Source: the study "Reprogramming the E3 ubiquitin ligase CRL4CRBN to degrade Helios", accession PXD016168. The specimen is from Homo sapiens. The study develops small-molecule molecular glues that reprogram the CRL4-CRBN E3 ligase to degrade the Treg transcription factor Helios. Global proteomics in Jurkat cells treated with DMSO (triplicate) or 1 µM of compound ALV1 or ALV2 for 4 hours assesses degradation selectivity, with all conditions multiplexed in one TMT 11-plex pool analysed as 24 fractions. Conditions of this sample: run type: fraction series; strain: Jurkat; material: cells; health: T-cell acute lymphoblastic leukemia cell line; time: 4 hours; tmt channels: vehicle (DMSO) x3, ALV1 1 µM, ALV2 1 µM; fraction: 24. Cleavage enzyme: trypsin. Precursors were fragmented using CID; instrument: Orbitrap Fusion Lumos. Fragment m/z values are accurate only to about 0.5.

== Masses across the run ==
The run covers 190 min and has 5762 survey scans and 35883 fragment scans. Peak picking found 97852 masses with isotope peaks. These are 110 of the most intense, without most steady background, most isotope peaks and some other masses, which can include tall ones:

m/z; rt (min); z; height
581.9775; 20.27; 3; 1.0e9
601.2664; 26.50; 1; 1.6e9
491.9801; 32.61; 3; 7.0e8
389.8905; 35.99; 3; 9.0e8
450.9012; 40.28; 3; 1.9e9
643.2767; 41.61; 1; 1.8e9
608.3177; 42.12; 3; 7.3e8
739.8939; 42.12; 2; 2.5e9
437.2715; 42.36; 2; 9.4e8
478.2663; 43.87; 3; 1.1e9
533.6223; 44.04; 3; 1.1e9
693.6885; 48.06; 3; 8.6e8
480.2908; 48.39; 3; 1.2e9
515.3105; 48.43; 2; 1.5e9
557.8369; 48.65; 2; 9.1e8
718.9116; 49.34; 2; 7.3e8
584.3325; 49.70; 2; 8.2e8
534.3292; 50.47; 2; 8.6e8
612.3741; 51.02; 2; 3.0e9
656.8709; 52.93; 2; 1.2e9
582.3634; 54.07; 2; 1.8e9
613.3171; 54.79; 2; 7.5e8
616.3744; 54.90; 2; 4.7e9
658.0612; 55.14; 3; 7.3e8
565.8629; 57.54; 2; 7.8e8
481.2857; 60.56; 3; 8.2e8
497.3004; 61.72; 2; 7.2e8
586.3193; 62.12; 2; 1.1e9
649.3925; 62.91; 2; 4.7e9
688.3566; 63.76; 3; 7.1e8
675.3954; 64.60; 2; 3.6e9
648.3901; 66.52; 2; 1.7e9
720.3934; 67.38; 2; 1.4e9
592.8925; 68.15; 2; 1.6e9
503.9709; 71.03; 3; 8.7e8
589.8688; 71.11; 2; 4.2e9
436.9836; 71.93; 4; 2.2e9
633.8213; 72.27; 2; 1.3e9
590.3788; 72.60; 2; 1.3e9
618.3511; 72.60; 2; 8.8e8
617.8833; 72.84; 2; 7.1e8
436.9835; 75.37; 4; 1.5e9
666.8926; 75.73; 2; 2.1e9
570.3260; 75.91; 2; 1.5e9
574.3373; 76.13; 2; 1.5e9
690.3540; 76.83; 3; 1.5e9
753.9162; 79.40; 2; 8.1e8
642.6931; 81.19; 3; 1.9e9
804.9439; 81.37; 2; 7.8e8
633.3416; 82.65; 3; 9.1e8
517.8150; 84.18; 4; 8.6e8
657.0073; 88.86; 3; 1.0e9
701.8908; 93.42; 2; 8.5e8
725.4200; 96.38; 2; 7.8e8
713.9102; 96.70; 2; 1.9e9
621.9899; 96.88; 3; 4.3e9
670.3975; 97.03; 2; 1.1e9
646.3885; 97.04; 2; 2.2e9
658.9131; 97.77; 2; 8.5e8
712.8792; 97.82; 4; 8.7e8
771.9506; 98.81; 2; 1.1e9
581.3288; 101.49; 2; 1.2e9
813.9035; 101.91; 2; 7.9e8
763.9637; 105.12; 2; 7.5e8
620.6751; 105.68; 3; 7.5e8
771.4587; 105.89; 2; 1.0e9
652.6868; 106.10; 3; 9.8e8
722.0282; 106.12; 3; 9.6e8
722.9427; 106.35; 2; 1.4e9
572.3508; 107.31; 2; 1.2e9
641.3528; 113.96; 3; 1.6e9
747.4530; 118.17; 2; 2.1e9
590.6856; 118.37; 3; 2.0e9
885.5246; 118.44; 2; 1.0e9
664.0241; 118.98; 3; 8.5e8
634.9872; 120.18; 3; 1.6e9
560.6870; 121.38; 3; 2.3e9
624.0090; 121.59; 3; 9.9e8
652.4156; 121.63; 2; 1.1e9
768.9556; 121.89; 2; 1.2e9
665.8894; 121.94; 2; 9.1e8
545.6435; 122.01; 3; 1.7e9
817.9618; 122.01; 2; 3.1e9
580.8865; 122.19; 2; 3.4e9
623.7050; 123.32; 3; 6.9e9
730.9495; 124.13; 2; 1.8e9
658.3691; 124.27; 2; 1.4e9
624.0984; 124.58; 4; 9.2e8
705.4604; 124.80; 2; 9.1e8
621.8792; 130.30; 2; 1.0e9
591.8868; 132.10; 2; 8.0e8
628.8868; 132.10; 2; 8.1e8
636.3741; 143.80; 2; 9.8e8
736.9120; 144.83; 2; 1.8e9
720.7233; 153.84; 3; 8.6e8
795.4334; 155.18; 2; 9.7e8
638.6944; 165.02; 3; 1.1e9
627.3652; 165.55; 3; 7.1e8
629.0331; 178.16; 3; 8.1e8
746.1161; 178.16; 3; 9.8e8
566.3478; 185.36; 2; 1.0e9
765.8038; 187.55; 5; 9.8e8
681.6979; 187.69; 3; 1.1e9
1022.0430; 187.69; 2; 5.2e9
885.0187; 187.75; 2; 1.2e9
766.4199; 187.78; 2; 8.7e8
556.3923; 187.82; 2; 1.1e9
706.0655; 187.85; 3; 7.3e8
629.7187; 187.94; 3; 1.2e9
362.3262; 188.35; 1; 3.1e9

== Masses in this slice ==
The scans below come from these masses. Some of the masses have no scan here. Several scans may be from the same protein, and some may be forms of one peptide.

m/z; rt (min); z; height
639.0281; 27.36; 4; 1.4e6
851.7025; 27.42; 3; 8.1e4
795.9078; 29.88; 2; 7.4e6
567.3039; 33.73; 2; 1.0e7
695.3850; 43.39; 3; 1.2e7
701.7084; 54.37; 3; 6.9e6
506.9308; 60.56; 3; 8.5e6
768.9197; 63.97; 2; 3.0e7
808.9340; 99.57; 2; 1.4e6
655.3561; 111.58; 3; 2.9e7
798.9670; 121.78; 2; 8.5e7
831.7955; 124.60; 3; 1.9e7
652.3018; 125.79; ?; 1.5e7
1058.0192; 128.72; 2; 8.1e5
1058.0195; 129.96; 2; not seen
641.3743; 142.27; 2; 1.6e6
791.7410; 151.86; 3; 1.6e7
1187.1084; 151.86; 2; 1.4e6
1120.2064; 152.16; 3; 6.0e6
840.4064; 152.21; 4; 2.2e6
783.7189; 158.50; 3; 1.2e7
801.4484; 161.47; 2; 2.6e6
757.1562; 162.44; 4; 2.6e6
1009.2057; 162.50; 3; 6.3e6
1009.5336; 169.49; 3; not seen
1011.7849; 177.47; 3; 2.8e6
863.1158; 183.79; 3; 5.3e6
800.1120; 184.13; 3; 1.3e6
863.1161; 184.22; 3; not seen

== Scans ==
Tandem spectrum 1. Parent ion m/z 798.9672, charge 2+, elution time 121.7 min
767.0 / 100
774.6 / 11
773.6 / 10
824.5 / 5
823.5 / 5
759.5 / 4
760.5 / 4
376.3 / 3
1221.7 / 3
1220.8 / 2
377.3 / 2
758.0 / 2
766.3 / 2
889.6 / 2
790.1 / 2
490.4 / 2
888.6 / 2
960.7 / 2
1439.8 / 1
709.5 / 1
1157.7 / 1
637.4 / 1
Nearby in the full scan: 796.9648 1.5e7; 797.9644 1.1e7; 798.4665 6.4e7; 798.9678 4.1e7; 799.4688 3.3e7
Peak assignments: none made
Best match: no peptide assigned

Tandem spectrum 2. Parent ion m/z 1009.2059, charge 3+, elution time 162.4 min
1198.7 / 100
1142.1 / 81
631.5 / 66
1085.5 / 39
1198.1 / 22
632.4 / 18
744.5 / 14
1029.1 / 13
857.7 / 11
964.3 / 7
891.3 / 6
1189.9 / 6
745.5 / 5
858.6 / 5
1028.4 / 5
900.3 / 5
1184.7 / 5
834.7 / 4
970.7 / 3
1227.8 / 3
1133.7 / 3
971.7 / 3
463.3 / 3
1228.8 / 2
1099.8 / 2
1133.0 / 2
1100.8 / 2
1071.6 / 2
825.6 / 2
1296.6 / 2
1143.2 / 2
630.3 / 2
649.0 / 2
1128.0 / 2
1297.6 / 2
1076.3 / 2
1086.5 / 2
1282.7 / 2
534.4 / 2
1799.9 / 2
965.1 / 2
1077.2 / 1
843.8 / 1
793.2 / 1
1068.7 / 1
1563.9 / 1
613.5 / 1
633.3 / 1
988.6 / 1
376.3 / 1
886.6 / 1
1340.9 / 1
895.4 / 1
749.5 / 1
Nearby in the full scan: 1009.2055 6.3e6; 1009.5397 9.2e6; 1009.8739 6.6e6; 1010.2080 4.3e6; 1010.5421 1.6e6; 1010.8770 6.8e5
Peak assignments: 376.3 is y1; 463.3 is y2; 534.4 is y3; 631.5 is y4; 632.4 is y4 13C; 744.5 is y5; 745.5 is y5 13C; 857.7 is y6; 858.6 is y6 13C; 900.3 is b15^2+; 964.3 is b16^2+; 970.7 is y7; 971.7 is y7 13C; 1085.5 is b18^2+; 1099.8 is y8; 1142.1 is b19^2+; 1198.1 is b20^2+; 1227.8 is y9; 1228.8 is y9 13C; 1296.6 is b10; 1297.6 is b10 13C; 1340.9 is y10
Best match: [TMT6plex]-NGPGFHNDIDSNSTIQEILIPASK[TMT6plex], probability 99%
Protein: Far upstream element-binding protein 3 (FUBP3, Q96I24)

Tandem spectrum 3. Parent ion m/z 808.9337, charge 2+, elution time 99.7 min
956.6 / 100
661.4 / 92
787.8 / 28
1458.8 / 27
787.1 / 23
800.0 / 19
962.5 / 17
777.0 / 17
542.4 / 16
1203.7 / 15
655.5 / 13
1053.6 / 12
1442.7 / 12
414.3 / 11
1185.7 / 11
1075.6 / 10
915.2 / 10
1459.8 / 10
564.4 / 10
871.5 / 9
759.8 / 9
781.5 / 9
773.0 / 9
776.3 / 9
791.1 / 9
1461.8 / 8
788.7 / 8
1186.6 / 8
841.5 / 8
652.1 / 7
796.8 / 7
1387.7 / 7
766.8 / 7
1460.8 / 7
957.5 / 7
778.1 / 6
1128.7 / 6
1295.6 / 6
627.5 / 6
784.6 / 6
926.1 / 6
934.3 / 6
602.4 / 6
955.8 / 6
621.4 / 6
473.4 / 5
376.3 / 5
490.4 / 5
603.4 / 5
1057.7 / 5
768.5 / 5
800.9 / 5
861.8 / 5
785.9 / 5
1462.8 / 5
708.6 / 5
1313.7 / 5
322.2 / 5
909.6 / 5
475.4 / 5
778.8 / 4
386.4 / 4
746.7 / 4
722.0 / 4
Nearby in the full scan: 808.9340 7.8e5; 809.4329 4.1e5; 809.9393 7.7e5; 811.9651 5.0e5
Peak assignments: 322.2 is y6-18^2+; 386.4 is a2; 414.3 is b2; 542.4 is b3; 602.4 is y10^2+; 627.5 is a4; 655.5 is b4; 661.4 is y6; 776.3 is y7; 800.0 is prec-18^2+; 841.5 is b5; 956.6 is b6; 957.5 is b6 13C; 962.5 is y8; 1075.6 is y9; 1128.7 is b8; 1185.7 is b9; 1203.7 is y10; 1313.7 is b10; 1442.7 is b11
Best match: [TMT6plex]-ALQLWDTAGQER, probability 99%
Protein: EF-hand calcium-binding domain-containing protein 4B (CRACR2A, Q9BSW2)

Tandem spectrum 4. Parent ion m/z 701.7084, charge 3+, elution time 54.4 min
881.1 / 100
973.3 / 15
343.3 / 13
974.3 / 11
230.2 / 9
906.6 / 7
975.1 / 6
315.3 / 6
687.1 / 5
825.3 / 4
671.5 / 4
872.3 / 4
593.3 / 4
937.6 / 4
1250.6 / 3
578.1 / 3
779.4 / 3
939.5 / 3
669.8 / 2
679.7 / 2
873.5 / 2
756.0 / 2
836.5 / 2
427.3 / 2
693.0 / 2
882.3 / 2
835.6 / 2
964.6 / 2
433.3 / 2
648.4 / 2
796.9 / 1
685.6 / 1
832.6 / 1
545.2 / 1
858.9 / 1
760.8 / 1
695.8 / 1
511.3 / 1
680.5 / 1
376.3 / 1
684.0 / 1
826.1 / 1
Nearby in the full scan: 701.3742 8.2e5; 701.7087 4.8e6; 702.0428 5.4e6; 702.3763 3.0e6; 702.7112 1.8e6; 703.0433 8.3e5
Peak assignments: 315.3 is a1; 343.3 is b1; 593.3 is y3; 756.0 is b12^2+; 779.4 is y5; 881.1 is y14^2+; 939.5 is y6; 1250.6 is y9
Best match: [TMT6plex]-IPAGERPTIC[Carbamidomethyl]GEC[Carbamidomethyl]GK[TMT6plex], probability 99%
Protein: Zinc finger protein 48 (ZNF48, Q96MX3)

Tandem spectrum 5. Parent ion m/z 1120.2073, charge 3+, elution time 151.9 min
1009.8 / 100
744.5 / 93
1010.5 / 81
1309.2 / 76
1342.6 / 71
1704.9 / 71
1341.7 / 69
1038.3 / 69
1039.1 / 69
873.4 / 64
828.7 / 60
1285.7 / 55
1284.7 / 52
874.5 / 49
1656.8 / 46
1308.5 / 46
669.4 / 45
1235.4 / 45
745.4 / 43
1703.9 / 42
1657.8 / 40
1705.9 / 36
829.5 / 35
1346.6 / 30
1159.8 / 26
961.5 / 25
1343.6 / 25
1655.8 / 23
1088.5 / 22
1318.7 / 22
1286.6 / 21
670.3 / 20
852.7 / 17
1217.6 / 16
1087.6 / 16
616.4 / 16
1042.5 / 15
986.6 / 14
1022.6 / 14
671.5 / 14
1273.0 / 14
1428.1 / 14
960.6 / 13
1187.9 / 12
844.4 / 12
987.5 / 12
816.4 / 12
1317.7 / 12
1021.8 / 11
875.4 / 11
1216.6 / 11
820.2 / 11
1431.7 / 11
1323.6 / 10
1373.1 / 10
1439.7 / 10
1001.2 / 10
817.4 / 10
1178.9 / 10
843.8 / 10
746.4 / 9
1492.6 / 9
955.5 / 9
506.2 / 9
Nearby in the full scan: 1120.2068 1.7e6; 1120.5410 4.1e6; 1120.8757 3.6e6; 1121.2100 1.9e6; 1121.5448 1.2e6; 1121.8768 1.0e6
Peak assignments: 506.2 is y4; 616.4 is b4; 669.4 is y5; 670.3 is y5 13C; 744.5 is b5; 745.4 is b5 13C; 816.4 is y6; 828.7 is y14^2+; 852.7 is b17^2+; 873.4 is y7; 955.5 is b8; 986.6 is y8; 1009.8 is y18^2+; 1021.8 is b20^2+; 1038.3 is y19^2+; 1042.5 is b9; 1087.6 is y9; 1216.6 is y10; 1284.7 is b12; 1308.5 is y26^2+; 1317.7 is y11; 1323.6 is b13-18; 1341.7 is b13; 1342.6 is b13 13C; 1655.8 is y14; 1703.9 is b17
Best match: [TMT6plex]-GEAEQPGGSGGQGPPPAPQLTETLGFYESDR, probability 99%
Protein: Transmembrane anterior posterior transformation protein 1 homolog (TAPT1, Q6NXT6)

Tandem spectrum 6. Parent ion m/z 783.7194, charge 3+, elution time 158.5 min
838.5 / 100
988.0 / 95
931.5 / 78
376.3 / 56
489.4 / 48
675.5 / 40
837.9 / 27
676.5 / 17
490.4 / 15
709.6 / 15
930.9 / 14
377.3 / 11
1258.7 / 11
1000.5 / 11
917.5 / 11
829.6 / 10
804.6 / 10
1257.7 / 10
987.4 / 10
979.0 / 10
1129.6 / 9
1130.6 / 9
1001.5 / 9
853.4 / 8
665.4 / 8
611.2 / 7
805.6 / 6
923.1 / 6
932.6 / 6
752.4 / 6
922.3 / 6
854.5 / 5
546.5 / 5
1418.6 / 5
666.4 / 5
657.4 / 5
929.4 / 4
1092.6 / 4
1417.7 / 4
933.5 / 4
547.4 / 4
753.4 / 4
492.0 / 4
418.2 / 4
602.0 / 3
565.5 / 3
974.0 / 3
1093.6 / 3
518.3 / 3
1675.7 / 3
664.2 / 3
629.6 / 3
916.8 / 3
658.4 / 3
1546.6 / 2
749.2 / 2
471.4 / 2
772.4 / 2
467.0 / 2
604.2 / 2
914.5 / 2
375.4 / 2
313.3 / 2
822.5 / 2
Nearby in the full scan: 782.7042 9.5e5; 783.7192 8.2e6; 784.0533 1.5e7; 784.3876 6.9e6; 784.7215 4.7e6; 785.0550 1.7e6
Peak assignments: 376.3 is y1; 377.3 is y1 13C; 467.0 is y5^2+; 471.4 is y2-18; 489.4 is y2; 490.4 is y2 13C; 518.3 is b2; 565.5 is b7^2+; 602.0 is y7-18^2+; 629.6 is b8^2+; 657.4 is y3-18; 665.4 is b3; 675.5 is y3; 676.5 is y3 13C; 709.6 is b9^2+; 752.4 is b4; 753.4 is b4 13C; 804.6 is y4; 805.6 is y4 13C; 837.9 is b11^2+; 853.4 is b5; 854.5 is b5 13C; 930.9 is b12^2+; 987.4 is b13^2+; 1000.5 is b6; 1092.6 is y6; 1093.6 is y6 13C; 1129.6 is b7; 1257.7 is b8; 1417.7 is b9
Best match: [TMT6plex]-C[Carbamidomethyl]QFSTFEQC[Carbamidomethyl]QEWLK[TMT6plex], probability 99%
Protein: Phosphatidylinositol-3,5-bisphosphate 3-phosphatase MTMR3 (MTMR3, Q13615)

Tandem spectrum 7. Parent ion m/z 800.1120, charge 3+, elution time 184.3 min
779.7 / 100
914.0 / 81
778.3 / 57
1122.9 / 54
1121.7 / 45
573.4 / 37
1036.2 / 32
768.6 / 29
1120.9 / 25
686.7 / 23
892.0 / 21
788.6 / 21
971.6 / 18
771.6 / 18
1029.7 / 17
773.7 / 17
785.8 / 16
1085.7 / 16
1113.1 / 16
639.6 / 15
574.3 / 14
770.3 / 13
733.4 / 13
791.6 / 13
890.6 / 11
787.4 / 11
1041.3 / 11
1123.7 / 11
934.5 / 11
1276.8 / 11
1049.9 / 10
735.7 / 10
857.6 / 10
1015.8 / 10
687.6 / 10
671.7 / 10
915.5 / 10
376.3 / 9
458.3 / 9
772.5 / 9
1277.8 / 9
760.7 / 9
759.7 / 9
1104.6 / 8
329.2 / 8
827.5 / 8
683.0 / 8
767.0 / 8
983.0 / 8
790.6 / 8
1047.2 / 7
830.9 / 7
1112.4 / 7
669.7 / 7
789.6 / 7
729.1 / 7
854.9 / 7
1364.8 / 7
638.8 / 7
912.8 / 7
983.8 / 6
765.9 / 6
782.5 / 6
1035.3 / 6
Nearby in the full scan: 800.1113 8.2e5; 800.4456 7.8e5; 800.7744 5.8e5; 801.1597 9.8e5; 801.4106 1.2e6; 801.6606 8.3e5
Peak assignments: 458.3 is b2; 573.4 is b3; 574.3 is b3 13C; 686.7 is b4; 687.6 is b4 13C; 733.4 is y10^2+; 759.7 is y4; 854.9 is y5-18; 914.0 is y13^2+; 1015.8 is y6-17; 1122.9 is b8; 1276.8 is y8; 1277.8 is y8 13C
Best match: [TMT6plex]-VEDLTFTSPFC[Carbamidomethyl]LQVK[TMT6plex]R, probability 99%
Protein: Protein arginine N-methyltransferase 1 (PRMT1, Q99873)

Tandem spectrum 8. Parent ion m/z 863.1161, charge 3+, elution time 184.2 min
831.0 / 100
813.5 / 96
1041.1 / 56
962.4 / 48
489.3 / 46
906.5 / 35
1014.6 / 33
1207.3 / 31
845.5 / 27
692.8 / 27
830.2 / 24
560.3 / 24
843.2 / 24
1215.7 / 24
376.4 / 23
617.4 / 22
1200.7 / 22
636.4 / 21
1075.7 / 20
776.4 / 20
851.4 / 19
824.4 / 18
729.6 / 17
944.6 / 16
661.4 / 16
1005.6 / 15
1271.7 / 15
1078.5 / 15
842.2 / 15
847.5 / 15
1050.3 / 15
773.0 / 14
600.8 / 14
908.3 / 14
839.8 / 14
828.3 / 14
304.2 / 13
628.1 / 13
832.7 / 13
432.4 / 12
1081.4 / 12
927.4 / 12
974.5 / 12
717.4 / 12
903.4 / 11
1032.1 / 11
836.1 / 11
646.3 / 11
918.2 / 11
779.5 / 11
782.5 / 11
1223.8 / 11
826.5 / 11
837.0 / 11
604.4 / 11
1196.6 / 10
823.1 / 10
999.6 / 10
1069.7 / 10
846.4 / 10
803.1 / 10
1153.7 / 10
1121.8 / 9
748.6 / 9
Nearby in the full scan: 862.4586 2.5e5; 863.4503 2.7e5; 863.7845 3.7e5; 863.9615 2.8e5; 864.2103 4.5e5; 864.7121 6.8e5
Relative to scan 3, this peptide measures about 970.47 Da heavier. Shared peaks include scan 3's y6, y7 and y8.
Peak assignments: 304.2 is y2; 432.4 is y3; 489.3 is y4; 560.3 is y5; 636.4 is b10^2+; 661.4 is y6; 776.4 is y7; 813.5 is b13^2+; 851.4 is y15^2+; 906.5 is b14^2+; 962.4 is y8; 1005.6 is b16-18^2+; 1014.6 is b16^2+; 1041.1 is b17-18^2+; 1050.3 is b17^2+; 1069.7 is b18-18^2+; 1200.7 is b9; 1207.3 is b20^2+; 1271.7 is b10
Best match: [TMT6plex]-TLNVDNSQVALQLWDTAGQER, probability 99%
Protein: EF-hand calcium-binding domain-containing protein 4B (CRACR2A, Q9BSW2)

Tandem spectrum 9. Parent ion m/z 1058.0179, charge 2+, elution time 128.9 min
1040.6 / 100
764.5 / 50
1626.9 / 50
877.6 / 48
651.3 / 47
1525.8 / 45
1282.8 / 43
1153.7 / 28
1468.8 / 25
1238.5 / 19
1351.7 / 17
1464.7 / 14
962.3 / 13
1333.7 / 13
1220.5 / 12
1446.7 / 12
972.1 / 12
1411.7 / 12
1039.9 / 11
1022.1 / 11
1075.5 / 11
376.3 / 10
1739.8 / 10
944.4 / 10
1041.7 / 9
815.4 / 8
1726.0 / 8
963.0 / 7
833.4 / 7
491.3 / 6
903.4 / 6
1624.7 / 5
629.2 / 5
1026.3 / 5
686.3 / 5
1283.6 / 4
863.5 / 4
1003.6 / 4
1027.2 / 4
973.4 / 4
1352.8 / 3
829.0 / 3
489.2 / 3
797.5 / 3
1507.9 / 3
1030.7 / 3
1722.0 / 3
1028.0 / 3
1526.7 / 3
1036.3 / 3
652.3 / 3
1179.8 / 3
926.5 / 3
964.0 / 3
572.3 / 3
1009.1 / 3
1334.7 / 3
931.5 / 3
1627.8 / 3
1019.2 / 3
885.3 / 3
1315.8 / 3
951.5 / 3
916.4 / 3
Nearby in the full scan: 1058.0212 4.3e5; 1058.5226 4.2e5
Peak assignments: 376.3 is y1; 489.2 is b5; 491.3 is y2; 572.3 is b6-18; 629.2 is b7-18; 651.3 is y3; 652.3 is y3 13C; 686.3 is b8-18; 764.5 is y4; 815.4 is b9-18; 833.4 is b9; 863.5 is y13^2+; 877.6 is y5; 944.4 is b10-18; 962.3 is b10; 963.0 is y15-18^2+; 972.1 is y15^2+; 1040.6 is y6; 1041.7 is y6 13C; 1075.5 is b11; 1153.7 is y7; 1220.5 is b12-18; 1238.5 is b12; 1282.8 is y8; 1283.6 is y8 13C; 1333.7 is b13-18; 1351.7 is b13; 1352.8 is b13 13C; 1411.7 is y9; 1446.7 is b14-18; 1464.7 is b14; 1468.8 is y10; 1507.9 is y11-18; 1525.8 is y11; 1526.7 is y11 13C; 1624.7 is b15; 1626.9 is y12; 1627.8 is y12 13C; 1726.0 is y13; 1739.8 is b16
Best match: TAGC[Carbamidomethyl]VTGGEEIYLLC[Carbamidomethyl]DK[TMT6plex], probability 99%
Protein: Nuclear factor NF-kappa-B p105 subunit (NFKB1, P19838)

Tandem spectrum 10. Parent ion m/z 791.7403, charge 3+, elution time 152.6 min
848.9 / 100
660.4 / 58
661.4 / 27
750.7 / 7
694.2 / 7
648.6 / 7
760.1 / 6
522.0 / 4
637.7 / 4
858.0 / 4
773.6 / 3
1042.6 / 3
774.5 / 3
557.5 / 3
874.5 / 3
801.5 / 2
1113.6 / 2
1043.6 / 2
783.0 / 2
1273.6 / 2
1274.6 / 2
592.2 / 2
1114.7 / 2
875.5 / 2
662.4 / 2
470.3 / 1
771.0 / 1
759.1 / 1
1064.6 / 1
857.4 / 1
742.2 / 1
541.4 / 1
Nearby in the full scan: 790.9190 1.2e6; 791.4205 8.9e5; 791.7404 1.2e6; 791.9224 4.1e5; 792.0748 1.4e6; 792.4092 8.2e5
Peak assignments: 522.0 is b8^2+; 557.5 is b9^2+; 660.4 is y5; 661.4 is y5 13C; 750.7 is b12^2+; 773.6 is y6; 848.9 is b14-18^2+; 874.5 is y7; 875.5 is y7 13C; 1042.6 is b8; 1043.6 is b8 13C; 1113.6 is b9; 1114.7 is b9 13C
Best match: [TMT6plex]-ESPDGNNVAC[Carbamidomethyl]ILTLPPYQR, probability 90%
Protein: Histone acetyltransferase KAT8 (KAT8, Q9H7Z6)

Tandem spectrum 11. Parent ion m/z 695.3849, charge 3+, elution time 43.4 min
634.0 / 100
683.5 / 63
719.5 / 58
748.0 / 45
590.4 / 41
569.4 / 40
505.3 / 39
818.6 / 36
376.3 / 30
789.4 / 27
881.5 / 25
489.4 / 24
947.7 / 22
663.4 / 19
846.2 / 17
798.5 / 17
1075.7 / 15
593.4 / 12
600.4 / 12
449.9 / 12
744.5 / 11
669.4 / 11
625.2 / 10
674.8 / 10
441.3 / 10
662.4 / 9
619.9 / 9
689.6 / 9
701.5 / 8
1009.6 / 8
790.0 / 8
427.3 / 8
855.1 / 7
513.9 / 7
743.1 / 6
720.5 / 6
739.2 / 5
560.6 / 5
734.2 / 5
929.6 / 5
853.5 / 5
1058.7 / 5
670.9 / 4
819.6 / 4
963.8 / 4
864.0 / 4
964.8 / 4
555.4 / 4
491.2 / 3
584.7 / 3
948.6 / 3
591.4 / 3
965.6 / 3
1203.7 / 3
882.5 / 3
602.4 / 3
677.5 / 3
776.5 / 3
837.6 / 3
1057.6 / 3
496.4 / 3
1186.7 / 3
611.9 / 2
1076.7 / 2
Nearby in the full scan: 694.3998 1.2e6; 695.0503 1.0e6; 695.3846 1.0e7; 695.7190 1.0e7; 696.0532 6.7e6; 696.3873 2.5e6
Peak assignments: 376.3 is y1; 441.3 is b6^2+; 489.4 is y2; 505.3 is b7^2+; 569.4 is b8^2+; 590.4 is y3; 591.4 is y3 13C; 593.4 is y8-18^2+; 600.4 is b3; 602.4 is y8^2+; 634.0 is b9^2+; 669.4 is b4-18; 670.9 is y9^2+; 683.5 is b10^2+; 689.6 is prec-18^3+; 701.5 is y4-18; 719.5 is y4; 720.5 is y4 13C; 743.1 is y11^2+; 744.5 is b5; 748.0 is b11^2+; 789.4 is b12-18^2+; 798.5 is b12^2+ or y12-18^2+; 818.6 is y5; 819.6 is y5 13C; 846.2 is b13-18^2+; 853.5 is a6; 864.0 is y13^2+; 881.5 is b6; 882.5 is b6 13C; 929.6 is y6-18; 947.7 is y6; 948.6 is y6 13C; 1009.6 is b7; 1057.6 is y7-18; 1058.7 is y7-17; 1075.7 is y7; 1076.7 is y7 13C; 1186.7 is y8-17; 1203.7 is y8
Best match: [TMT6plex]-QIESGHQQEVETLK[TMT6plex], probability 99%
Protein: Phosphatidylinositol-3,5-bisphosphate 3-phosphatase MTMR3 (MTMR3, Q13615)

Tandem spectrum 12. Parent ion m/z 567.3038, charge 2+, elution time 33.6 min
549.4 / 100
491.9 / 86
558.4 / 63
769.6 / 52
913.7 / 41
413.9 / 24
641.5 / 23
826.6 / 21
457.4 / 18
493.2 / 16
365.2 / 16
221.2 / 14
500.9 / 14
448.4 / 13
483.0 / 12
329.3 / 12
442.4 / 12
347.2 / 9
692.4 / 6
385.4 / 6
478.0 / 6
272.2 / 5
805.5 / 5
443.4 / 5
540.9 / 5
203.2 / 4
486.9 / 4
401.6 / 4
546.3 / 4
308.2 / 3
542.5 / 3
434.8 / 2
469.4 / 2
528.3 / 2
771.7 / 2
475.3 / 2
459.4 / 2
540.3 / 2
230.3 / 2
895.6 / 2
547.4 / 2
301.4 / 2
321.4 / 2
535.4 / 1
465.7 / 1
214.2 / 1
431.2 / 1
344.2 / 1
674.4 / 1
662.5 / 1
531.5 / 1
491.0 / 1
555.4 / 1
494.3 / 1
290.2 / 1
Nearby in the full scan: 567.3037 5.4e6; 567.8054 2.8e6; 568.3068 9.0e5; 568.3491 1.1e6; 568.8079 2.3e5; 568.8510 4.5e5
Peak assignments: 203.2 is y2-18; 221.2 is y2; 308.2 is y3; 329.3 is b1; 347.2 is y4-18; 365.2 is y4; 442.4 is b2; 443.4 is b2 13C; 493.2 is y5; 494.3 is y5 13C; 542.5 is a3; 546.3 is y6-18; 558.4 is prec-18^2+; 641.5 is b4; 692.4 is y7; 769.6 is b5; 805.5 is y8; 826.6 is b6; 913.7 is b7
Best match: [TMT6plex]-VLQAQGSSD, probability 99%
Protein: Mitochondrial import receptor subunit TOM34 (TOMM34, Q15785)

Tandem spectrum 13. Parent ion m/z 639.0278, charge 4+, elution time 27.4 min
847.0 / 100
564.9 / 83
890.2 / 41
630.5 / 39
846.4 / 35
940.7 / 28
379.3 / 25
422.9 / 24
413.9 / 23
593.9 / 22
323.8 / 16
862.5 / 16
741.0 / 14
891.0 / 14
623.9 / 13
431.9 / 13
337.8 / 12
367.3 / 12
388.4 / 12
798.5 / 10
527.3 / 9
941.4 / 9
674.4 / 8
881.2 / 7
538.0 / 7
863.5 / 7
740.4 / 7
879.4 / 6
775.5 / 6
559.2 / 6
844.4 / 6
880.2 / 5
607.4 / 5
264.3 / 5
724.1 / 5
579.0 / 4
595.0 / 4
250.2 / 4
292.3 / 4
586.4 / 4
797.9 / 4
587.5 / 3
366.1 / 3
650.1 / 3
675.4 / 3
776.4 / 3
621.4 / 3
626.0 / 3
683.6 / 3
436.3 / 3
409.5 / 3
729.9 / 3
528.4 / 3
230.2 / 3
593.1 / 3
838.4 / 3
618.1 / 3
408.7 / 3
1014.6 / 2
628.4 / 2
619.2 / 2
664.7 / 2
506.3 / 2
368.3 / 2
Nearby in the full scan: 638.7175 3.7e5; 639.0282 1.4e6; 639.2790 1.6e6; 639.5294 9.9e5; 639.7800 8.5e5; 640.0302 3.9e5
Peak assignments: 337.8 is b3^2+; 367.3 is b1; 368.3 is b1 13C; 388.4 is b4^2+; 431.9 is b5^2+; 506.3 is y4; 527.3 is b2; 528.4 is b2 13C; 564.9 is y13^3+; 593.9 is y14^3+; 674.4 is b3; 675.4 is b3 13C; 740.4 is y11^2+; 775.5 is b4; 776.4 is b4 13C; 797.9 is y12^2+; 846.4 is y13^2+; 862.5 is b5; 863.5 is b5 13C; 890.2 is y14^2+; 940.7 is y15^2+; 941.4 is b6-18
Best match: [TMT6plex]-HC[Carbamidomethyl]FTSPDYQQQC[Carbamidomethyl]HEMAER, probability 99%
Protein: Splicing regulator SDE2 (SDE2, Q6IQ49)

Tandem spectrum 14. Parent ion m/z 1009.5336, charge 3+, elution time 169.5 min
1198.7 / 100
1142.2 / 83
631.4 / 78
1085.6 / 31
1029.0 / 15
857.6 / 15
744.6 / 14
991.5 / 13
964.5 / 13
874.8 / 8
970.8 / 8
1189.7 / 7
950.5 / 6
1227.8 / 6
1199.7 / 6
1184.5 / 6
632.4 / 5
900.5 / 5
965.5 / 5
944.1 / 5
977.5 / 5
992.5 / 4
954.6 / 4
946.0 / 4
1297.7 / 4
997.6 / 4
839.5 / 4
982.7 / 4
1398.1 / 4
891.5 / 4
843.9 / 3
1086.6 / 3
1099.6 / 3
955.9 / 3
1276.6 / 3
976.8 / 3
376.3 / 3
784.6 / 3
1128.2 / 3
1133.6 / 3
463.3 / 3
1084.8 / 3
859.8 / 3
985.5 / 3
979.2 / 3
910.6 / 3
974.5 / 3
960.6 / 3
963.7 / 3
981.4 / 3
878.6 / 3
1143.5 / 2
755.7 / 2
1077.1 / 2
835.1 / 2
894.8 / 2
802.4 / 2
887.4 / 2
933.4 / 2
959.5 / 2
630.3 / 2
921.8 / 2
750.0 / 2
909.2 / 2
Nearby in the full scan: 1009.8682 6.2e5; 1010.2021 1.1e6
Relative to scan 2, the neutral mass is about 0.98 Da heavier. Recurring here: that scan's b18^2+, b19^2+, y1, y2, y4, y5, y6 and y7.
Peak assignments: 376.3 is y1; 463.3 is y2; 631.4 is y4; 632.4 is y4 13C; 744.6 is y5; 750.0 is b12^2+; 857.6 is y6; 900.5 is b15^2+; 954.6 is b7; 964.5 is b16^2+; 970.8 is y7; 1029.0 is b17^2+; 1085.6 is b18^2+; 1142.2 is b19^2+; 1198.7 is b20^2+; 1297.7 is b10
Best match: [TMT6plex]-N[Deamidated]GPGFHNDIDSNSTIQEILIPASK[TMT6plex], probability 70%; alternatively [TMT6plex]-NGPGFHN[Deamidated]DIDSNSTIQEILIPASK[TMT6plex], probability 25%
The fragments leave the site open.
Protein: Far upstream element-binding protein 3 (FUBP3, Q96I24)

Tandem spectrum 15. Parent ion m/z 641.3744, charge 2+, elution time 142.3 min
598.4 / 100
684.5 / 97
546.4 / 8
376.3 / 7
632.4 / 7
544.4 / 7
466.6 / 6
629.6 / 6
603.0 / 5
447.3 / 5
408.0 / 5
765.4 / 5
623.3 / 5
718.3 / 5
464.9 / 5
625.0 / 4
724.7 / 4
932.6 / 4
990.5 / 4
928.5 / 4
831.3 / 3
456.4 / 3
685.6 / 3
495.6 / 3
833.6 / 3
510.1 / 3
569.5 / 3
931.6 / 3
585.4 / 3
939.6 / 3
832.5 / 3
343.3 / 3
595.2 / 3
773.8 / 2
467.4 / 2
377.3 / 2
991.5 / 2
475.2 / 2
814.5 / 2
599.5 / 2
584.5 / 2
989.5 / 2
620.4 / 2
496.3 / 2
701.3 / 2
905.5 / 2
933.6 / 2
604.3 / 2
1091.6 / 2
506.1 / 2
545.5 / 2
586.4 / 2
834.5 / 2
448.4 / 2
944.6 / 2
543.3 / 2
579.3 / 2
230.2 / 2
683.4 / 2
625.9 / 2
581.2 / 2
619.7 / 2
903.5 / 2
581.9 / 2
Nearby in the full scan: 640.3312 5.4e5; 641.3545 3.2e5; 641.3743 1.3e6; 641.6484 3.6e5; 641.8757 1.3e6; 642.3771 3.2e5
Peak assignments: 343.3 is b1; 456.4 is b2; 569.5 is b3; 598.4 is y4; 599.5 is y4 13C; 684.5 is b4; 685.6 is b4 13C; 939.6 is y7
Best match: [TMT6plex]-LLLDPYYR, probability 80%; alternatively [TMT6plex]-ILLDPYYR, probability 10%
The sequence fits with Ile and with Leu.
Protein: Phosphatidylinositol-3,5-bisphosphate 3-phosphatase MTMR3 (MTMR3, Q13615) (or a close relative)

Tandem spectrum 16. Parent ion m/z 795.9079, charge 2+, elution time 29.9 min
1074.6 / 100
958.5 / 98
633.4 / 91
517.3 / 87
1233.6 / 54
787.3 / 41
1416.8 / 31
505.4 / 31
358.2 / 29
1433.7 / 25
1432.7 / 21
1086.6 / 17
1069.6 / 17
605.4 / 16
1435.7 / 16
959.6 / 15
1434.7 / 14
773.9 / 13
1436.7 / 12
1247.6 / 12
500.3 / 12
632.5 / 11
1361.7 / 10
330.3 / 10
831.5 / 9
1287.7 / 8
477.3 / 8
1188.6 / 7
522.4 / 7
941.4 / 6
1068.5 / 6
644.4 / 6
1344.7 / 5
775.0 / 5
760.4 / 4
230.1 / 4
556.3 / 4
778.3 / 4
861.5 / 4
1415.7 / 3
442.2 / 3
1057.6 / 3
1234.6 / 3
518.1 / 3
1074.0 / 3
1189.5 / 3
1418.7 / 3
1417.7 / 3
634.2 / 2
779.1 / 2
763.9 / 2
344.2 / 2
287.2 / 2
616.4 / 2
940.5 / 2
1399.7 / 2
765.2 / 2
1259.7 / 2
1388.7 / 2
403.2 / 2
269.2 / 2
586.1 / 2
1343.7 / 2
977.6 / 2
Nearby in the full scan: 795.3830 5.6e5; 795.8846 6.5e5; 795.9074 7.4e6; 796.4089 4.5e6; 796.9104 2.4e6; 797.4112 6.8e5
Peak assignments: 287.2 is y2-17; 330.3 is a1; 358.2 is b1; 403.2 is y3; 477.3 is a2; 500.3 is y4-17; 505.4 is b2; 517.3 is y4; 518.1 is y4 13C; 605.4 is a3; 616.4 is b3-17; 632.5 is y5; 633.4 is b3; 634.2 is b3 13C; 760.4 is y6; 787.3 is prec-18^2+; 831.5 is b5; 861.5 is y7; 940.5 is y8-18; 958.5 is y8; 959.6 is b6; 1057.6 is b7-17; 1068.5 is y9-18; 1069.6 is y9-17; 1074.6 is b7; 1086.6 is y9; 1188.6 is b8; 1189.5 is b8 13C; 1233.6 is y10; 1234.6 is y10 13C; 1259.7 is a9; 1287.7 is b9; 1399.7 is b10-17; 1416.8 is b10; 1417.7 is b10 13C
Best match: [TMT6plex]-QFQPTQDNVER, probability 99%
Protein: RAS protein activator like-3 (RASAL3, Q86YV0)

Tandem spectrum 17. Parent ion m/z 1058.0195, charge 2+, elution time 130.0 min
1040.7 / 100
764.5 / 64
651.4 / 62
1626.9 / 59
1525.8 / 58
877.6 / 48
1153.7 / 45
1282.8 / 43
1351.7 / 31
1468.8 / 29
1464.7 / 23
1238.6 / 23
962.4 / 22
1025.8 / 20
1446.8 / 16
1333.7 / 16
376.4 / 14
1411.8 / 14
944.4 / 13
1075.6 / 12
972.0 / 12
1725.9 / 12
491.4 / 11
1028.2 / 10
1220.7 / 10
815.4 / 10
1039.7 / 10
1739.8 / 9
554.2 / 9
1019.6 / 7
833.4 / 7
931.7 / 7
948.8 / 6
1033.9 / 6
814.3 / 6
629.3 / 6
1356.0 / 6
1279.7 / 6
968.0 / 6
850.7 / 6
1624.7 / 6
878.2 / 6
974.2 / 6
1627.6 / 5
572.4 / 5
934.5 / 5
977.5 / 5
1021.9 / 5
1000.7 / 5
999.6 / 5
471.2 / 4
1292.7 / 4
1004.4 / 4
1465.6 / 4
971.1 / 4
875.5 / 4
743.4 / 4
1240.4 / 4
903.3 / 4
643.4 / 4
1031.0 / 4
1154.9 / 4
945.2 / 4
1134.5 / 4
Same precursor as scan 9. Shared peaks include scan 9's y7, y8, y9, y10, y11, y12, y13 and y15^2+.
Peak assignments: 376.4 is y1; 471.2 is b5-18; 491.4 is y2; 572.4 is b6-18; 629.3 is b7-18; 651.4 is y3; 764.5 is y4; 815.4 is b9-18; 833.4 is b9; 877.6 is y5; 944.4 is b10-18; 945.2 is b10-18 13C; 962.4 is b10; 972.0 is y15^2+; 1040.7 is y6; 1075.6 is b11; 1153.7 is y7; 1154.9 is y7 13C; 1220.7 is b12-18; 1238.6 is b12; 1282.8 is y8; 1333.7 is b13-18; 1351.7 is b13; 1411.8 is y9; 1446.8 is b14-18; 1464.7 is b14; 1465.6 is b14 13C; 1468.8 is y10; 1525.8 is y11; 1624.7 is b15; 1626.9 is y12; 1725.9 is y13; 1739.8 is b16
Best match: TAGC[Carbamidomethyl]VTGGEEIYLLC[Carbamidomethyl]DK[TMT6plex], probability 99%
Protein: Nuclear factor NF-kappa-B p105 subunit (NFKB1, P19838)

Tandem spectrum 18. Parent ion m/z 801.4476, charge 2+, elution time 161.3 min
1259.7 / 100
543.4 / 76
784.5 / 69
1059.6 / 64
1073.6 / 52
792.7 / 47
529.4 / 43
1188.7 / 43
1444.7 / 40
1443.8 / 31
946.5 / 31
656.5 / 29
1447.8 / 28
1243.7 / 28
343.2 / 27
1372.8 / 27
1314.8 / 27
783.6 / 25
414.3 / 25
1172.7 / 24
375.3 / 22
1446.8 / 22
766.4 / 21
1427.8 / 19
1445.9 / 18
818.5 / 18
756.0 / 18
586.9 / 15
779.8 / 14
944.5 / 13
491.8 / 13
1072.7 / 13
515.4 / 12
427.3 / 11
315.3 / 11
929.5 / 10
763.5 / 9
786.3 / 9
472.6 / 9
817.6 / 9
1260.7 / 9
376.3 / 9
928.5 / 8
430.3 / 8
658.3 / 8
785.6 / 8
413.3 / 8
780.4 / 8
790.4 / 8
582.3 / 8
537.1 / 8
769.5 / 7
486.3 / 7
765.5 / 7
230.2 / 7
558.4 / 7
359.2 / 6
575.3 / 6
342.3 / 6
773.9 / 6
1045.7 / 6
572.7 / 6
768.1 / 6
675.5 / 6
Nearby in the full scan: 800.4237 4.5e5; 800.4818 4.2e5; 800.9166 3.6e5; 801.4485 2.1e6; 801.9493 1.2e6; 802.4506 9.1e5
Peak assignments: 315.3 is a1; 342.3 is y3-17; 343.2 is b1; 359.2 is y3; 413.3 is y4-17; 414.3 is b2; 430.3 is y4; 515.4 is a3; 529.4 is y5; 543.4 is b3; 656.5 is b4; 658.3 is y6; 766.4 is b5-18; 784.5 is b5; 785.6 is b5 13C; 792.7 is prec-18^2+; 818.5 is y7; 928.5 is y8-18; 929.5 is y8-17; 944.5 is b6; 946.5 is y8; 1045.7 is a7; 1059.6 is y9; 1073.6 is b7; 1172.7 is b8; 1188.7 is y10; 1243.7 is b9; 1259.7 is y11; 1260.7 is y11 13C; 1314.8 is b10; 1427.8 is b11
Best match: [TMT6plex]-LAELQC[Carbamidomethyl]EVAALR, probability 99%
Protein: RAS protein activator like-3 (RASAL3, Q86YV0)

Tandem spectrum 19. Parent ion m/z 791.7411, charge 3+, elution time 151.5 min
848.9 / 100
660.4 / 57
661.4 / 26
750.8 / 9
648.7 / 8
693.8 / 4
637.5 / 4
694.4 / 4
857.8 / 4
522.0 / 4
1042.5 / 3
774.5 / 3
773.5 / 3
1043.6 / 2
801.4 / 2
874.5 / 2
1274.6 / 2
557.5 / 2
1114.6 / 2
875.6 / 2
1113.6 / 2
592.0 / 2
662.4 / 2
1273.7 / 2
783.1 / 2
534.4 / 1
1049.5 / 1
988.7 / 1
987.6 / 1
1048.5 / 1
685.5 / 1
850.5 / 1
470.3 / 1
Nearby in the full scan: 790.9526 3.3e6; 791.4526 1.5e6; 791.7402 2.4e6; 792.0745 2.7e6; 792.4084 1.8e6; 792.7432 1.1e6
The same precursor as scan 10. Shared peaks include scan 10's b8, b9, b9^2+, b12^2+, y5, y6 and y7.
Peak assignments: 557.5 is b9^2+; 637.5 is b10^2+; 660.4 is y5; 661.4 is y5 13C; 693.8 is b11^2+; 750.8 is b12^2+; 773.5 is y6; 848.9 is b14-18^2+; 874.5 is y7; 987.6 is y8; 1042.5 is b8; 1043.6 is b8 13C; 1113.6 is b9; 1273.7 is b10
Best match: [TMT6plex]-ESPDGNNVAC[Carbamidomethyl]ILTLPPYQR, probability 90%
Protein: Histone acetyltransferase KAT8 (KAT8, Q9H7Z6)

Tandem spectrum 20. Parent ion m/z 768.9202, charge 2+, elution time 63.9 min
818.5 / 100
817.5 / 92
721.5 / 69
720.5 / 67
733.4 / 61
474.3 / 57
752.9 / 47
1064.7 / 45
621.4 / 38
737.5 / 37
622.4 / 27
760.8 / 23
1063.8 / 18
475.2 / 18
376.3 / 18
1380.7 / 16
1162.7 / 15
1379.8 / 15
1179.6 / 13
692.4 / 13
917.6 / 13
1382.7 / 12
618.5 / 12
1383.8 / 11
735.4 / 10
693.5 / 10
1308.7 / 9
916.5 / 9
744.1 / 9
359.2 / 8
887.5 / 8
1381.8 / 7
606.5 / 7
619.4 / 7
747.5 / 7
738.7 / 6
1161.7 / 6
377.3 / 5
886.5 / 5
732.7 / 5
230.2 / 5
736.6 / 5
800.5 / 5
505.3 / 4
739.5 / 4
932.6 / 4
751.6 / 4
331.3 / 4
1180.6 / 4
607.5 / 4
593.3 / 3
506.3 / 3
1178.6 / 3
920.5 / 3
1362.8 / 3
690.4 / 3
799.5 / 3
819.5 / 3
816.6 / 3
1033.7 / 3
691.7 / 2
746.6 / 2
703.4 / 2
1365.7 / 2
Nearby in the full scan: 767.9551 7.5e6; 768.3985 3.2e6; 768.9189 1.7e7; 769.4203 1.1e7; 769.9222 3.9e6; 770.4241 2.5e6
Peak assignments: 331.3 is a1; 359.2 is b1; 376.3 is y1; 377.3 is y1 13C; 474.3 is b2; 475.2 is b2 13C; 505.3 is y2; 593.3 is a3; 606.5 is y3; 607.5 is y3 13C; 621.4 is b3; 692.4 is a4; 720.5 is y4; 760.8 is prec-17^2+; 817.5 is y5; 916.5 is y6; 1063.8 is y7; 1178.6 is y8
Best match: [TMT6plex]-EDFVPNTEK[TMT6plex], probability 99%
Protein: Small integral membrane protein 26 (SMIM26, A0A096LP01)

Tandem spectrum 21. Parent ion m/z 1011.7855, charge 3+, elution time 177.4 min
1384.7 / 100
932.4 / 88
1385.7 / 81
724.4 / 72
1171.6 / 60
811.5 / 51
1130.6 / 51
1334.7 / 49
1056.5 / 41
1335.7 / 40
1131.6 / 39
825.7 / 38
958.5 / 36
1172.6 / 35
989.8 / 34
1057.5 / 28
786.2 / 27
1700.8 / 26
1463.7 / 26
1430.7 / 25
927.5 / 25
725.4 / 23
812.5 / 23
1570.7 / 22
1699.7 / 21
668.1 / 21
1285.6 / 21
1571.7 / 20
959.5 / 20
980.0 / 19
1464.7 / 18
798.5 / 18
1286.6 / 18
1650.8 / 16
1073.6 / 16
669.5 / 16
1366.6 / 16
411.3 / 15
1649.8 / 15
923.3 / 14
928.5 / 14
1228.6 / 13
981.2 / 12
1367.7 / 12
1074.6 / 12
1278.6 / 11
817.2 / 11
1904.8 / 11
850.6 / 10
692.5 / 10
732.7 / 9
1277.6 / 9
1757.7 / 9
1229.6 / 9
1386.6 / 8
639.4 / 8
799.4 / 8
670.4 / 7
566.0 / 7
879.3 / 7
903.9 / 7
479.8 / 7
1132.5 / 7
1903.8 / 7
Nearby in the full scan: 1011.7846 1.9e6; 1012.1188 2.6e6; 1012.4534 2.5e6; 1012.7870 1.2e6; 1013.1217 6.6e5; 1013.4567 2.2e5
Peak assignments: 411.3 is y3; 479.8 is y8^2+; 566.0 is y10^2+; 639.4 is y11^2+; 668.1 is y12^2+; 669.5 is b3; 670.4 is b3 13C; 724.4 is y6; 725.4 is y6 13C; 732.7 is y13^2+; 786.2 is b11^2+; 798.5 is b4; 799.4 is b4 13C; 811.5 is y7; 812.5 is y7 13C; 825.7 is y14^2+; 850.6 is b12^2+; 879.3 is b13^2+; 903.9 is y16^2+; 927.5 is b5; 928.5 is b5 13C; 932.4 is y17^2+; 958.5 is y8; 959.5 is y8 13C; 989.8 is y18^2+; 1056.5 is b6; 1057.5 is b6 13C; 1073.6 is y9; 1074.6 is y9 13C; 1130.6 is y10; 1131.6 is y10 13C; 1171.6 is b7; 1172.6 is b7 13C; 1228.6 is b8; 1229.6 is b8 13C; 1277.6 is y11; 1285.6 is b9; 1286.6 is b9 13C; 1334.7 is y12; 1335.7 is y12 13C; 1366.6 is b10-18; 1384.7 is b10; 1385.7 is b10 13C; 1463.7 is y13; 1464.7 is y13 13C; 1570.7 is b11; 1571.7 is b11 13C; 1649.8 is y14; 1650.8 is y14 13C; 1699.7 is b12; 1700.8 is b12 13C; 1903.8 is b14
Best match: [TMT6plex]-FYEEEEN[Deamidated]GGVWEGFGDFSPTDVHR, probability 95%
Protein: Nuclear factor NF-kappa-B p105 subunit (NFKB1, P19838)

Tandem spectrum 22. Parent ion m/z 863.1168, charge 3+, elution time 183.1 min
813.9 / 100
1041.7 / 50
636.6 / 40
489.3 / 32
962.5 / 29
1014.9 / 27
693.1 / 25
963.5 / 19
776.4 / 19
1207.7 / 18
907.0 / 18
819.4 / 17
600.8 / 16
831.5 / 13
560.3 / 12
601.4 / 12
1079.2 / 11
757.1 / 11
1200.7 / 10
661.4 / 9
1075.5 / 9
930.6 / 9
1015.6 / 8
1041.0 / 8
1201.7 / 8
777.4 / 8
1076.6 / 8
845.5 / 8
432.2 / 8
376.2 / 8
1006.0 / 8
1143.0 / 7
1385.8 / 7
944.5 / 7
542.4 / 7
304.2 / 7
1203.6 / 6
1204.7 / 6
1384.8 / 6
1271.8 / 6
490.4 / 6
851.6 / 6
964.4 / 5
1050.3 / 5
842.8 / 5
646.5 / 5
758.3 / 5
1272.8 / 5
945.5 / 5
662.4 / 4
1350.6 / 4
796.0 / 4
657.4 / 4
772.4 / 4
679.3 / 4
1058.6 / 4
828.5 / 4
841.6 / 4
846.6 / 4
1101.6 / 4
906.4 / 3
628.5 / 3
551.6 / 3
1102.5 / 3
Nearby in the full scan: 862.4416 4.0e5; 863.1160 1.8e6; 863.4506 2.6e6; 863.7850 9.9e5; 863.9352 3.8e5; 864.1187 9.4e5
Same precursor as scan 8. The peaks in common include that scan's y2, y3, y4, y5, y6, y7, y8 and y15^2+.
Peak assignments: 304.2 is y2; 432.2 is y3; 489.3 is y4; 490.4 is y4 13C; 542.4 is y5-18; 560.3 is y5; 636.6 is b10^2+; 657.4 is b4; 661.4 is y6; 662.4 is y6 13C; 693.1 is b11^2+; 757.1 is b12^2+; 772.4 is b5; 776.4 is y7; 777.4 is y7 13C; 813.9 is b13^2+; 851.6 is y15^2+; 944.5 is y8-18; 945.5 is y8-18 13C; 962.5 is y8; 963.5 is y8 13C; 1014.9 is b16^2+; 1015.6 is y18^2+; 1050.3 is b17^2+; 1058.6 is y9-17; 1075.5 is y9; 1101.6 is b8; 1200.7 is b9; 1201.7 is b9 13C; 1203.6 is y10; 1271.8 is b10; 1272.8 is b10 13C; 1384.8 is b11
Best match: [TMT6plex]-TLNVDNSQVALQLWDTAGQER, probability 99%
Protein: EF-hand calcium-binding domain-containing protein 4B (CRACR2A, Q9BSW2)

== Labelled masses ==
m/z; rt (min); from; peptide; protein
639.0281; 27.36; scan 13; [TMT6plex]-HC[Carbamidomethyl]FTSPDYQQQC[Carbamidomethyl]HEMAER; SDE2
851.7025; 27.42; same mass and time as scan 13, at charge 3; [TMT6plex]-HC[Carbamidomethyl]FTSPDYQQQC[Carbamidomethyl]HEMAER; SDE2
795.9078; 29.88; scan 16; [TMT6plex]-QFQPTQDNVER; RASAL3
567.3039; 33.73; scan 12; [TMT6plex]-VLQAQGSSD; TOMM34
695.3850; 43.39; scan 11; [TMT6plex]-QIESGHQQEVETLK[TMT6plex]; MTMR3
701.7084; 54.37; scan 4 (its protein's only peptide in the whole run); [TMT6plex]-IPAGERPTIC[Carbamidomethyl]GEC[Carbamidomethyl]GK[TMT6plex]; ZNF48 (rests on one peptide)
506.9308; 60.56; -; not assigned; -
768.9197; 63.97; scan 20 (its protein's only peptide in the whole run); [TMT6plex]-EDFVPNTEK[TMT6plex]; SMIM26 (rests on one peptide)
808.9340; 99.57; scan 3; [TMT6plex]-ALQLWDTAGQER; CRACR2A
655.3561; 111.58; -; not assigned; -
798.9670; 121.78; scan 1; not assigned; -
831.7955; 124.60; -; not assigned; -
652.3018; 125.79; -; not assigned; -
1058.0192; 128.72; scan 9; TAGC[Carbamidomethyl]VTGGEEIYLLC[Carbamidomethyl]DK[TMT6plex]; NFKB1
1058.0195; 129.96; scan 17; TAGC[Carbamidomethyl]VTGGEEIYLLC[Carbamidomethyl]DK[TMT6plex]; NFKB1
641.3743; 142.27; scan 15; [TMT6plex]-LLLDPYYR (I or L uncertain); MTMR3 (or a close relative)
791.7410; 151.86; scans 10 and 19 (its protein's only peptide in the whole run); [TMT6plex]-ESPDGNNVAC[Carbamidomethyl]ILTLPPYQR; KAT8 (rests on one peptide)
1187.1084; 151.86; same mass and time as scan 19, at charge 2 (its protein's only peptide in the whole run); [TMT6plex]-ESPDGNNVAC[Carbamidomethyl]ILTLPPYQR; KAT8 (rests on one peptide)
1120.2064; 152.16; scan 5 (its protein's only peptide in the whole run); [TMT6plex]-GEAEQPGGSGGQGPPPAPQLTETLGFYESDR; TAPT1 (rests on one peptide)
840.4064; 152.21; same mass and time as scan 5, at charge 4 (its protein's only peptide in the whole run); [TMT6plex]-GEAEQPGGSGGQGPPPAPQLTETLGFYESDR; TAPT1 (rests on one peptide)
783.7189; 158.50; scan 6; [TMT6plex]-C[Carbamidomethyl]QFSTFEQC[Carbamidomethyl]QEWLK[TMT6plex]; MTMR3
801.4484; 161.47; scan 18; [TMT6plex]-LAELQC[Carbamidomethyl]EVAALR; RASAL3
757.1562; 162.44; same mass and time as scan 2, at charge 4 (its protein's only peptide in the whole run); [TMT6plex]-NGPGFHNDIDSNSTIQEILIPASK[TMT6plex]; FUBP3 (rests on one peptide)
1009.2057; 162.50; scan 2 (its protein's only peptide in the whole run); [TMT6plex]-NGPGFHNDIDSNSTIQEILIPASK[TMT6plex]; FUBP3 (rests on one peptide)
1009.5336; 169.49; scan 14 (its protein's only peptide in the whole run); [TMT6plex]-N[Deamidated]GPGFHNDIDSNSTIQEILIPASK[TMT6plex] (site uncertain); FUBP3 (rests on one peptide)
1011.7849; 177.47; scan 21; [TMT6plex]-FYEEEEN[Deamidated]GGVWEGFGDFSPTDVHR; NFKB1
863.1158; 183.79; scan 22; [TMT6plex]-TLNVDNSQVALQLWDTAGQER; CRACR2A
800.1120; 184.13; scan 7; [TMT6plex]-VEDLTFTSPFC[Carbamidomethyl]LQVK[TMT6plex]R; PRMT1
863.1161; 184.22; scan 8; [TMT6plex]-TLNVDNSQVALQLWDTAGQER; CRACR2A

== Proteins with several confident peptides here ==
- Scans 3, 8 and 22: 2 peptides of EF-hand calcium-binding domain-containing protein 4B (CRACR2A, Q9BSW2). These scans cover residues 586-606 of its 731 residues.
- Scans 6, 11 and 15: 3 peptides of Phosphatidylinositol-3,5-bisphosphate 3-phosphatase MTMR3 (MTMR3, Q13615). These scans cover residues 99-112, 429-436 and 1033-1046 of its 1198 residues. 1 of the peptides could also come from a close relative.
- Scans 9, 17 and 21: 2 peptides of Nuclear factor NF-kappa-B p105 subunit (NFKB1, P19838). These scans cover residues 258-274 and 284-307 of its 968 residues.
- Scans 16 and 18: 2 peptides of RAS protein activator like-3 (RASAL3, Q86YV0). These scans cover residues 291-301 and 891-902 of its 1011 residues.